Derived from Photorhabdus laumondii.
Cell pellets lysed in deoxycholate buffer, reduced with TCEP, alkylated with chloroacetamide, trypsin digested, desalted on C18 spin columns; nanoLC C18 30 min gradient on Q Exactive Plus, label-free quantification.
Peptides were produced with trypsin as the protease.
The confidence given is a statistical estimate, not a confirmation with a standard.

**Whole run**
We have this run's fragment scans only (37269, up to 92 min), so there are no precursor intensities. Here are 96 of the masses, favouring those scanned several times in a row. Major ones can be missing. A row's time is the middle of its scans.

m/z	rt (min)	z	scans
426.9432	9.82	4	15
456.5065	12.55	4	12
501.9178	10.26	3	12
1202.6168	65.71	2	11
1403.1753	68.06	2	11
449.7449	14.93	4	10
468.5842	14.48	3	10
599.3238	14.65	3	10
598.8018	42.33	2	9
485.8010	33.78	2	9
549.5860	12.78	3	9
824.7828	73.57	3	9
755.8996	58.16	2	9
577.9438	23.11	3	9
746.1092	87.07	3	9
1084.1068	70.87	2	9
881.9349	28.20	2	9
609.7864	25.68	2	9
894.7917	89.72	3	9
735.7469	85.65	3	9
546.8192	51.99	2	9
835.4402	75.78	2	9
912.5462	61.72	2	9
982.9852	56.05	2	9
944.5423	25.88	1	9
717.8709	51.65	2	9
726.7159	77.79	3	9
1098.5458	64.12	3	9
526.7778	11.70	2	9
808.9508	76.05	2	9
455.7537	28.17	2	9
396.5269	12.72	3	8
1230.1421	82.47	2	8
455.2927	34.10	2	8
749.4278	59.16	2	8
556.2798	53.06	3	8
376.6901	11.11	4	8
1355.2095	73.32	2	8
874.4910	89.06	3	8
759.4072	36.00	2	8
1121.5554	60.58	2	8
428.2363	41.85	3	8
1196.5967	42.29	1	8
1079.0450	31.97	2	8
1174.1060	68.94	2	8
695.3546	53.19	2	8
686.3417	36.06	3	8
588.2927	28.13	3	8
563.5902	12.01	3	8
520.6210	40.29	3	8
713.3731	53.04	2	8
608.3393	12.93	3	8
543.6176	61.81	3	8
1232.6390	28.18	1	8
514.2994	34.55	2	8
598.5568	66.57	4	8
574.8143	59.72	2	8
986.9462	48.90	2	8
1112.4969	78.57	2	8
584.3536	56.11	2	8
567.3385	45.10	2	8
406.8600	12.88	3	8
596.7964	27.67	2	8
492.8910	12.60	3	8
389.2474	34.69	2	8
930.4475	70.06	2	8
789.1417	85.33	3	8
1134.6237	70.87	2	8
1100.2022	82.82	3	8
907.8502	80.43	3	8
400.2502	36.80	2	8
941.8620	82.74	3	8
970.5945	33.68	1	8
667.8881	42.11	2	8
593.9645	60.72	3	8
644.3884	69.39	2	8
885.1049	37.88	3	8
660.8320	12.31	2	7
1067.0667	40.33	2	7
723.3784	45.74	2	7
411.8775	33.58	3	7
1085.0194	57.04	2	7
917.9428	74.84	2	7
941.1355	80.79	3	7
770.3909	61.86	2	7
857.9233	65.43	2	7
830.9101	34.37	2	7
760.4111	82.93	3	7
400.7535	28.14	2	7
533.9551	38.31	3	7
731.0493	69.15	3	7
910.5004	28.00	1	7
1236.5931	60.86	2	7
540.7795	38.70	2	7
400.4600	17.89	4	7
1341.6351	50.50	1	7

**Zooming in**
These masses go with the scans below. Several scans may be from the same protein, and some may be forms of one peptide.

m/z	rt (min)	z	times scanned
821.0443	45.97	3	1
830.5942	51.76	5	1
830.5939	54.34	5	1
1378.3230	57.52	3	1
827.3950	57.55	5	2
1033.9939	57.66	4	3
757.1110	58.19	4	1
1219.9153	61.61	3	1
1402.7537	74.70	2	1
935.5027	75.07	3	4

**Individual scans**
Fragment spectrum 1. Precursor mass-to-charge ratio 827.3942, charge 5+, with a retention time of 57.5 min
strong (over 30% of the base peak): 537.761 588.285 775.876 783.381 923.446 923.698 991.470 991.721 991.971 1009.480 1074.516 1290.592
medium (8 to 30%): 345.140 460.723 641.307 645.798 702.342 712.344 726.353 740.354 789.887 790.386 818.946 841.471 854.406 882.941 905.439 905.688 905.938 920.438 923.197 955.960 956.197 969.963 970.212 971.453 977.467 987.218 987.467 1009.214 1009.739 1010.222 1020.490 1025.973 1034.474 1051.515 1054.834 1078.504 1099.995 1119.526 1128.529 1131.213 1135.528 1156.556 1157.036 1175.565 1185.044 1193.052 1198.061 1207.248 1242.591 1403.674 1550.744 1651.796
Assigned peaks:
345.14: int ASGE
460.72: y8 2+
537.76: y10 2+
588.29: y11 2+
641.31: y5
645.80: y12 2+
702.34: y13 2+
712.34: y6
775.88: y14 2+
783.38: y7
882.94: y16 2+
920.44: y8
977.47: y9
1020.49: y19 2+
1054.83: y29 3+
1074.52: y10
1119.53: b23 2+
1128.53: y21 2+
1175.57: y11
1185.04: b24 2+
1193.05: y22 2+
1242.59: y23 2+
1290.59: y12
1403.67: y13
1550.74: y14
1651.80: y15
Putative peptide: VASGEAGGITQHIGAYHVETDSGMITFLDTPGHAAFTSMR [0.90]
Source protein: Translation initiation factor IF-2 (infB, Q7MYY7)

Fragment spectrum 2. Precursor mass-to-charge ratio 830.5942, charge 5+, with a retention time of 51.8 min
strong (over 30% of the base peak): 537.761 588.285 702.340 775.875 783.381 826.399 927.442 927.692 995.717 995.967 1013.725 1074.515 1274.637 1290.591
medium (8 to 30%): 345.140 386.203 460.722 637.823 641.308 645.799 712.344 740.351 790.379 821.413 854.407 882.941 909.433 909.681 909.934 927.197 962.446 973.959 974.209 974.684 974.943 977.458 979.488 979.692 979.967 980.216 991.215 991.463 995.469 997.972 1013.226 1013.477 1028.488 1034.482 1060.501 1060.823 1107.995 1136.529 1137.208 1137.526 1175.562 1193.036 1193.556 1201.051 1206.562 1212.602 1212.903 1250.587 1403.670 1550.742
Relative to scan 1, this peptide measures about 16.00 Da heavier. The peaks in common include that scan's y11 2+, y12, y12 2+, y13, y13 2+, y14, y14 2+ and y16 2+. Shifted by that mass, divided by the ion's charge: that scan's b24 2+ to 1193.04, y19 2+ to 1028.49, y21 2+ to 1136.53, y22 2+ to 1201.05, y23 2+ to 1250.59.
Assigned peaks:
345.14: int ASGE
460.72: y8 2+
537.76: y10 2+
588.29: y11 2+
641.31: y5
645.80: y12 2+
702.34: y13 2+
712.34: y6
775.88: y14 2+
783.38: y7
826.40: y15 2+
882.94: y16 2+
977.46: y9
1028.49: y19 2+
1074.52: y10
1136.53: y21 2+
1175.56: y11
1193.04: b24 2+
1193.56: b24 2+ isotope
1201.05: y22 2+
1250.59: y23 2+
1290.59: y12
1403.67: y13
1550.74: y14
Putative peptide: VASGEAGGITQHIGAYHVETDSGM(ox)ITFLDTPGHAAFTSMR [0.90]
Source protein: Translation initiation factor IF-2 (infB, Q7MYY7)

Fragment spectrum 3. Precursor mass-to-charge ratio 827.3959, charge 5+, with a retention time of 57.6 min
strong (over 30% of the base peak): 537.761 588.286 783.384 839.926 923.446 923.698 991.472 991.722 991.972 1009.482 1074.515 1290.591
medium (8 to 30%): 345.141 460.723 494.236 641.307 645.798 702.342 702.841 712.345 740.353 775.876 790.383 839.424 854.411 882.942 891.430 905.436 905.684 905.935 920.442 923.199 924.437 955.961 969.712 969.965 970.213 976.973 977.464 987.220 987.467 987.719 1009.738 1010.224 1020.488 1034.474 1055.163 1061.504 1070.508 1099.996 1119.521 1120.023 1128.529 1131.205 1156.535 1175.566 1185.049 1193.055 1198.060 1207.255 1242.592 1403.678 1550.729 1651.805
Same precursor as scan 1 and at about the same time. Recurring here: that scan's y13 2+, y14 2+, y15, y16 2+, y19 2+, y21 2+, y22 2+ and y23 2+.
Assigned peaks:
345.14: int ASGE
460.72: y8 2+
494.24: y4
537.76: y10 2+
588.29: y11 2+
641.31: y5
645.80: y12 2+
702.34: y13 2+
702.84: y13 2+ isotope
712.35: y6
775.88: y14 2+
783.38: y7
882.94: y16 2+
920.44: y8
976.97: y18 2+
977.46: y9
1020.49: y19 2+
1074.52: y10
1119.52: b23 2+
1120.02: y21-NH3 2+
1128.53: y21 2+
1131.21: y31 3+
1175.57: y11
1185.05: b24 2+
1193.06: y22 2+
1242.59: y23 2+
1290.59: y12
1403.68: y13
1651.81: y15
Putative peptide: VASGEAGGITQHIGAYHVETDSGMITFLDTPGHAAFTSMR [0.99]
Source protein: Translation initiation factor IF-2 (infB, Q7MYY7)

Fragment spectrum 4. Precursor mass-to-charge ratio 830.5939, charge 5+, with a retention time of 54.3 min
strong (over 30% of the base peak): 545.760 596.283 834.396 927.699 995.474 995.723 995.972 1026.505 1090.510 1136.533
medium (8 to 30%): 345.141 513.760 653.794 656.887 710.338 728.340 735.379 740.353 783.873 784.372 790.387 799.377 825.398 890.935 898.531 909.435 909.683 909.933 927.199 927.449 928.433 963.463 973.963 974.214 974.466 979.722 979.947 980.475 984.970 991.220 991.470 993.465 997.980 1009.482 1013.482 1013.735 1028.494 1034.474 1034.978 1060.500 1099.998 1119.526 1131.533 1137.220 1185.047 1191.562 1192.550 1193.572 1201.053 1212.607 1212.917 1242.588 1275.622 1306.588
The same precursor as scan 2, but 3 min later. A modification may sit on another residue here, which would move the fragments between the two sites. The peaks in common include that scan's y19 2+, y21 2+ and y22 2+.
Assigned peaks:
345.14: int ASGE
513.76: y10-CH4SO 2+
545.76: y10 2+
596.28: y11 2+
653.79: y12 2+
710.34: y13 2+
728.34: y6
735.38: y7-CH4SO
783.87: y14 2+
784.37: y14 2+ isotope
799.38: y7
825.40: b17 2+
834.40: y15 2+
890.94: y16 2+
984.97: y18 2+
993.47: y9
1026.51: y10-CH4SO
1028.49: y19 2+
1090.51: y10
1119.53: b23 2+
1136.53: y21 2+
1185.05: b24 2+
1191.56: y11
1192.55: y11 isotope
1193.57: y11 2nd isotope
1201.05: y22 2+
1242.59: y12-CH4SO
1306.59: y12
Putative peptide: VASGEAGGITQHIGAYHVETDSGMITFLDTPGHAAFTSM(ox)R [0.90]
Source protein: Translation initiation factor IF-2 (infB, Q7MYY7)

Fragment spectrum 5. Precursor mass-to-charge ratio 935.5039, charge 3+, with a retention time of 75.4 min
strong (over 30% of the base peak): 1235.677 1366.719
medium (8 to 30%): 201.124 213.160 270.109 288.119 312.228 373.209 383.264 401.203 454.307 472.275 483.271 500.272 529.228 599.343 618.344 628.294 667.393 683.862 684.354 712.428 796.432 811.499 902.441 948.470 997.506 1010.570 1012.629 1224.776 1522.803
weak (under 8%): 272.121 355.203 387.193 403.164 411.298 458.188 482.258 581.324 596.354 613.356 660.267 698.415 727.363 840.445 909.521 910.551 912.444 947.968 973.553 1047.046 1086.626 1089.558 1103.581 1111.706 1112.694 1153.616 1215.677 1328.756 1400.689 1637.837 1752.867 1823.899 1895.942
Assigned peaks:
201.12: y2-NH3
213.16: int IV
270.11: b3-H2O
272.12: int DGV
288.12: b3
312.23: int IVV
355.20: y3
373.21: a4
383.26: int LVVA
401.20: b4
403.16: int DGVM
411.30: int VVLV
472.28: a5
482.26: b5-H2O
483.27: y4
500.27: b5
581.32: b6-H2O
596.35: y5
599.34: b6
618.34: y11 2+
667.39: y6
683.86: y12 2+
684.35: y12 2+ isotope
712.43: b7
796.43: y7
811.50: b8
909.52: y8
910.55: b9
912.44: y17 2+
947.97: y18 2+
948.47: y18 2+ isotope
997.51: y19 2+
1010.57: y9
1047.05: y20 2+
1103.58: y21 2+
1235.68: y11
1366.72: y12
1522.80: y14
1637.84: y15
1752.87: y16
1823.90: y17
Putative peptide: ATDIVVLVVAADDGVMPQTIEAIQHAK [0.99]
Source protein: Translation initiation factor IF-2 (infB, Q7MYY7)

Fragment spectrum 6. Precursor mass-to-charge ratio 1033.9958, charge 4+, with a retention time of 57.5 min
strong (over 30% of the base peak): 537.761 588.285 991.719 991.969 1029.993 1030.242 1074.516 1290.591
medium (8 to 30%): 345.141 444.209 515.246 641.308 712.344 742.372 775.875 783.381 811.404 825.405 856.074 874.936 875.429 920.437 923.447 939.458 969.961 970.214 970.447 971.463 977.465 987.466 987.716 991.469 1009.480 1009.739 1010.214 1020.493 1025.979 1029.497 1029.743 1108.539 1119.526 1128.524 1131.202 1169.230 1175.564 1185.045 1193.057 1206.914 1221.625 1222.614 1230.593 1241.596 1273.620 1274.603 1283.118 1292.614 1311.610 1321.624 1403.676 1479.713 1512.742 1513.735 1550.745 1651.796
The same neutral mass as scan 3, in a different charge state and at about the same time. Recurring here: that scan's y12, y13, y14 2+, y15, y19 2+, y21 2+, y22 2+ and y31 3+.
Assigned peaks:
345.14: int ASGE
444.21: b5
515.25: b6
537.76: y10 2+
588.29: y11 2+
641.31: y5
712.34: y6
742.37: b9
775.88: y14 2+
783.38: y7
825.41: b17 2+
874.94: b18 2+
875.43: b18 2+ isotope
920.44: y8
939.46: b19 2+
977.47: y9
991.47: y38 4+
991.72: y38 4+ isotope
991.97: y38 4+ 2nd isotope
1020.49: y19 2+
1029.50: prec-H2O 4+
1029.74: prec-NH3 4+
1029.99: prec-NH3 4+ isotope
1030.24: prec-NH3 4+ 2nd isotope
1074.52: y10
1108.54: b12
1119.53: b23 2+
1128.52: y21 2+
1131.20: y31 3+
1175.56: y11
1185.05: b24 2+
1193.06: y22 2+
1206.91: y34 3+
1221.63: b13
1222.61: b13 isotope
1230.59: y35 3+
1241.60: b25 2+
1283.12: b26-H2O 2+
1290.59: y12
1292.61: y37 3+
1321.62: y38 3+
1403.68: y13
1479.71: b29 2+
1512.74: b16
1513.74: b16 isotope
1550.75: y14
1651.80: y15
Putative peptide: VASGEAGGITQHIGAYHVETDSGMITFLDTPGHAAFTSMR [0.99]
Source protein: Translation initiation factor IF-2 (infB, Q7MYY7)

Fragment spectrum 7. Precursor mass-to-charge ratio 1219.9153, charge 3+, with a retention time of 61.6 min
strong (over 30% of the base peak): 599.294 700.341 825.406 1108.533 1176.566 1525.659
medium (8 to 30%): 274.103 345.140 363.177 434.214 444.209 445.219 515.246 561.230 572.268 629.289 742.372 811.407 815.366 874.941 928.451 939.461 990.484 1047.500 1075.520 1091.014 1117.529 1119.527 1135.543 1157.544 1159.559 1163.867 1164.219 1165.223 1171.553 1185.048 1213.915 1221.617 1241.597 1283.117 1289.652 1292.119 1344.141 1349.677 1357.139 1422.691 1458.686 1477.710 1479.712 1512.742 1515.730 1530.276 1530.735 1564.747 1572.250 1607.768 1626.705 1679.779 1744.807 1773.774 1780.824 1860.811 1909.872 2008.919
Relative to scan 1, the neutral mass is about 475.21 Da lighter. The peaks in common include scan 1's b23 2+ and b24 2+. Shifted by that mass: that scan's y8 to 445.22 (y4 here), y10 to 599.29 (y6 here), y11 to 700.34 (y7 here), y12 to 815.37 (y8 here), y13 to 928.45 (y9 here).
Assigned peaks:
274.10: int SGE
345.14: int ASGE
363.18: int PGHA
434.21: int PGHAA
444.21: b5
445.22: y4
515.25: b6
572.27: b7
599.29: y6
629.29: b8
700.34: y7
742.37: b9
815.37: y8
825.41: b17 2+
874.94: b18 2+
928.45: y9
939.46: b19 2+
1047.50: b21 2+
1075.52: y10
1091.01: b22 2+
1108.53: b12
1119.53: b23 2+
1176.57: y11
1185.05: b24 2+
1213.92: prec-H2O 3+
1221.62: b13
1241.60: b25 2+
1283.12: b26-H2O 2+
1289.65: y12
1292.12: b26 2+
1344.14: y25 2+
1349.68: b15
1357.14: b27-NH3 2+
1458.69: y27 2+
1477.71: y14
1479.71: b29 2+
1512.74: b16
1564.75: y15
1572.25: y30 2+
1607.77: y31 2+
1679.78: y16
1780.82: y17
1909.87: y18
2008.92: y19
Putative peptide: VASGEAGGITQHIGAYHVETDSGMITFLDTPGHAAF [0.99]
Source protein: Translation initiation factor IF-2 (infB, Q7MYY7)

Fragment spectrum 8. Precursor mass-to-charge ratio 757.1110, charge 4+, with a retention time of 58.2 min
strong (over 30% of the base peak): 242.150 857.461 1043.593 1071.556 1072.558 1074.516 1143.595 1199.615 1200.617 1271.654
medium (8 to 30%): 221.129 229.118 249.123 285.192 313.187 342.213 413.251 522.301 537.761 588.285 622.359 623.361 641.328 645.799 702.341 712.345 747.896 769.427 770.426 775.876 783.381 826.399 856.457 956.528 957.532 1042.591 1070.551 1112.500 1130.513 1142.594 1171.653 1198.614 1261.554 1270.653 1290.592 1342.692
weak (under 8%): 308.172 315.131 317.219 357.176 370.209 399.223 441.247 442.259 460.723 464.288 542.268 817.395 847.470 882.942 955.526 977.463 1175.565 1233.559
Relative to scan 1, the neutral mass is about 1107.52 Da lighter. The peaks in common include that scan's y10 2+, y11, y11 2+, y12, y12 2+, y13 2+, y14 2+ and y16 2+.
Assigned peaks:
242.15: b3
460.72: y8 2+
537.76: y10 2+
542.27: b5
588.29: y11 2+
645.80: y12 2+
702.34: y13 2+
712.35: y6
775.88: y14 2+
783.38: y7
817.40: y15-H2O 2+
826.40: y15 2+
882.94: y16 2+
977.46: y9
1074.52: y10
1112.50: b11-H2O
1130.51: b11
1175.57: y11
1233.56: a12
1261.55: b12
1290.59: y12
Putative peptide: IGAYHVETDSGMITFLDTPGHAAFTSMR [0.99]
Source protein: Translation initiation factor IF-2 (infB, Q7MYY7)

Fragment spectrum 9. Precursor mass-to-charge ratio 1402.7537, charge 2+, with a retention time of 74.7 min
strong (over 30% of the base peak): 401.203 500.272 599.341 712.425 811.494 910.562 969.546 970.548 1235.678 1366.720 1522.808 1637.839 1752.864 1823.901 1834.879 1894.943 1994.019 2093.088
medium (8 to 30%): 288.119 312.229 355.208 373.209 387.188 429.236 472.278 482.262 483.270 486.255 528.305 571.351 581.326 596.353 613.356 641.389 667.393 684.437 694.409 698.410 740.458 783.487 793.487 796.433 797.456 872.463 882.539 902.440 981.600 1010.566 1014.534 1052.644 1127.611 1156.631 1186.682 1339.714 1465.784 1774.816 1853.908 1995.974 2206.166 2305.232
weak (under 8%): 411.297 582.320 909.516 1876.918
The same neutral mass as scan 5, at another charge. The peaks in common include that scan's y8, y9, y11, y12, y14, y15, y16 and y17.
Assigned peaks:
288.12: b3
312.23: int IVV
355.21: y3
373.21: a4
401.20: b4
411.30: int VVLV
429.24: int TDIV
472.28: a5
482.26: b5-H2O
483.27: y4
500.27: b5
571.35: a6
581.33: b6-H2O
582.32: b6-H2O isotope
596.35: y5
599.34: b6
667.39: y6
684.44: a7
694.41: b7-H2O
712.43: b7
793.49: b8-H2O
796.43: y7
811.49: b8
909.52: y8
910.56: b9
981.60: b10
1010.57: y9
1052.64: b11
1235.68: y11
1339.71: b14
1366.72: y12
1465.78: y13
1522.81: y14
1637.84: y15
1752.86: y16
1823.90: y17
1876.92: y18-H2O
1894.94: y18
1994.02: y19
2093.09: y20
2206.17: y21
2305.23: y22
Putative peptide: ATDIVVLVVAADDGVMPQTIEAIQHAK [0.99]
Source protein: Translation initiation factor IF-2 (infB, Q7MYY7)

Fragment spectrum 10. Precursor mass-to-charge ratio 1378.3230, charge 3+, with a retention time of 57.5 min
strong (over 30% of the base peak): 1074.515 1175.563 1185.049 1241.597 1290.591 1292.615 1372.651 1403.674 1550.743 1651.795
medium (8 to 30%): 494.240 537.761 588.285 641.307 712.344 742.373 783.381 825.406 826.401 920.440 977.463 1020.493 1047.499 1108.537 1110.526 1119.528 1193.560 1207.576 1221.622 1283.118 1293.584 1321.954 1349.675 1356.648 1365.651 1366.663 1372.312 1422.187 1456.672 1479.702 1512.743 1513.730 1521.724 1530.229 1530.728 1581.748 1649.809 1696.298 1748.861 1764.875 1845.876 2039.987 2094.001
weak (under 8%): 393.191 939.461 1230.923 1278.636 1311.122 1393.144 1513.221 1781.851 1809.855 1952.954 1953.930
The same neutral mass as scan 3, at another charge and at about the same time. Recurring here: scan 3's y10, y10 2+, y11, y11 2+, y12, y13, y15 and y19 2+.
Assigned peaks:
393.19: y3
494.24: y4
537.76: y10 2+
588.29: y11 2+
641.31: y5
712.34: y6
742.37: b9
783.38: y7
825.41: b17 2+
826.40: y15 2+
920.44: y8
939.46: b19 2+
977.46: y9
1020.49: y19 2+
1047.50: b21 2+
1074.52: y10
1108.54: b12
1110.53: b23-H2O 2+
1119.53: b23 2+
1175.56: y11
1185.05: b24 2+
1221.62: b13
1241.60: b25 2+
1278.64: b14
1283.12: b26-H2O 2+
1290.59: y12
1292.62: y37 3+
1311.12: y24 2+
1349.68: b15
1356.65: b27-H2O 2+
1365.65: b27 2+
1372.31: prec-H2O 3+
1372.65: prec-NH3 3+
1403.67: y13
1422.19: b28 2+
1456.67: y27 2+
1479.70: b29 2+
1512.74: b16
1513.22: y28 2+
1513.73: y28 2+ isotope
1521.72: b30-NH3 2+
1530.23: b30 2+
1530.73: b30 2+ isotope
1550.74: y14
1581.75: y29 2+
1649.81: b17
1651.80: y15
1696.30: y31 2+
1748.86: b18
1764.88: y16
1809.86: y34 2+
1952.95: y18
1953.93: y18 isotope
2039.99: y19
2094.00: b21
Putative peptide: VASGEAGGITQHIGAYHVETDSGMITFLDTPGHAAFTSMR [0.99]
Source protein: Translation initiation factor IF-2 (infB, Q7MYY7)

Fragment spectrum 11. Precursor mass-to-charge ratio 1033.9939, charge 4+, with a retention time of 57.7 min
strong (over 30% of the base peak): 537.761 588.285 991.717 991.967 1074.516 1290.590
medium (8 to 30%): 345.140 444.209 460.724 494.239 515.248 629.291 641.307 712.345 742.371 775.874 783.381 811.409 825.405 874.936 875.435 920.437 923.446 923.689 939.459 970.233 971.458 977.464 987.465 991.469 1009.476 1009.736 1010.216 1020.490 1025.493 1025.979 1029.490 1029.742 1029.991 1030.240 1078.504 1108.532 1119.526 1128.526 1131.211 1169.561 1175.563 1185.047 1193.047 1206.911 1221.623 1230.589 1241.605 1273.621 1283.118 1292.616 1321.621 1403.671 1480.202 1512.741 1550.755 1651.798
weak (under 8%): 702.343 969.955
The same neutral mass as scan 10, in a different charge state and at about the same time. Shared peaks include scan 10's y11, y11 2+, y12, y13, y14, y15, y19 2+ and y37 3+.
Assigned peaks:
345.14: int ASGE
444.21: b5
460.72: y8 2+
494.24: y4
515.25: b6
537.76: y10 2+
588.29: y11 2+
629.29: b8
641.31: y5
702.34: y13 2+
712.35: y6
742.37: b9
775.87: y14 2+
783.38: y7
825.41: b17 2+
874.94: b18 2+
875.44: b18 2+ isotope
920.44: y8
939.46: b19 2+
977.46: y9
991.47: y38 4+
991.72: y38 4+ isotope
991.97: y38 4+ 2nd isotope
1020.49: y19 2+
1029.49: prec-H2O 4+
1029.74: prec-NH3 4+
1029.99: prec-NH3 4+ isotope
1030.24: prec-NH3 4+ 2nd isotope
1074.52: y10
1108.53: b12
1119.53: b23 2+
1128.53: y21 2+
1131.21: y31 3+
1175.56: y11
1185.05: b24 2+
1193.05: y22 2+
1206.91: y34 3+
1221.62: b13
1230.59: y35 3+
1283.12: b26-H2O 2+
1290.59: y12
1292.62: y37 3+
1321.62: y38 3+
1403.67: y13
1512.74: b16
1550.76: y14
1651.80: y15
Putative peptide: VASGEAGGITQHIGAYHVETDSGMITFLDTPGHAAFTSMR [0.99]
Source protein: Translation initiation factor IF-2 (infB, Q7MYY7)

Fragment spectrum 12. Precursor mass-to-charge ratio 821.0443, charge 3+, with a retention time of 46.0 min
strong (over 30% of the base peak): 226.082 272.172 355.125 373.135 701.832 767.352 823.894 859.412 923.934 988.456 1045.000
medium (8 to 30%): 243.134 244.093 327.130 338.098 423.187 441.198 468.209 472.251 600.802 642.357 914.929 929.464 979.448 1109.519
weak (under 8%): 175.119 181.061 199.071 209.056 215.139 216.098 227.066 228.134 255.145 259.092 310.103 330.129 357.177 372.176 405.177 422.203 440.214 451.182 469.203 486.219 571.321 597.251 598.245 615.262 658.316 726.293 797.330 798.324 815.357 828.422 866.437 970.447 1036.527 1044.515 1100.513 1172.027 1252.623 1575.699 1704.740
Assigned peaks:
175.12: y1
215.14: int EL-CO
216.10: a2
226.08: b2-H2O
227.07: b2-NH3
243.13: int EL
244.09: b2
255.15: y2-NH3
259.09: int EE
272.17: y2
330.13: int EEA
355.13: b3-H2O
357.18: int NEL
372.18: int ELE
373.14: b3
468.21: b4-H2O
472.25: y4
486.22: b4
571.32: y5
597.25: b5-H2O
598.25: b5-H2O isotope
600.80: y11 2+
615.26: b5
642.36: y6
658.32: y12 2+
701.83: y13 2+
726.29: b6-H2O
767.35: y14 2+
797.33: b7-H2O
798.32: b7-H2O isotope
823.89: y15 2+
828.42: y8
859.41: y16 2+
914.93: y17-H2O 2+
923.93: y17 2+
929.46: y9
979.45: y18-H2O 2+
988.46: y18 2+
1045.00: y19 2+
1100.51: y20-H2O 2+
1109.52: y20 2+
Putative peptide: ENELEEALMSDRDTGEAVAEPR [0.99]
Source protein: Translation initiation factor IF-2 (infB, Q7MYY7)

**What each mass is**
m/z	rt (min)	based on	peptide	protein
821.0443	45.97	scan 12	ENELEEALMSDRDTGEAVAEPR	infB
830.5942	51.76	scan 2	VASGEAGGITQHIGAYHVETDSGM(ox)ITFLDTPGHAAFTSMR	infB
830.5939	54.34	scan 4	VASGEAGGITQHIGAYHVETDSGMITFLDTPGHAAFTSM(ox)R	infB
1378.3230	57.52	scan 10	VASGEAGGITQHIGAYHVETDSGMITFLDTPGHAAFTSMR	infB
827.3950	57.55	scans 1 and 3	VASGEAGGITQHIGAYHVETDSGMITFLDTPGHAAFTSMR	infB
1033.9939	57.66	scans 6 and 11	VASGEAGGITQHIGAYHVETDSGMITFLDTPGHAAFTSMR	infB
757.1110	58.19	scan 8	IGAYHVETDSGMITFLDTPGHAAFTSMR	infB
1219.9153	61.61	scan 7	VASGEAGGITQHIGAYHVETDSGMITFLDTPGHAAF	infB
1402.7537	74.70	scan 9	ATDIVVLVVAADDGVMPQTIEAIQHAK	infB
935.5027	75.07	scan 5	ATDIVVLVVAADDGVMPQTIEAIQHAK	infB

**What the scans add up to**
- Scans 1, 2, 3, 4, 5, 6, 7, 8, 9, 10, 11 and 12: 5 peptides of Translation initiation factor IF-2 (infB, Q7MYY7). These scans cover residues 388-409, 435-474 and 480-506 of its 909 residues.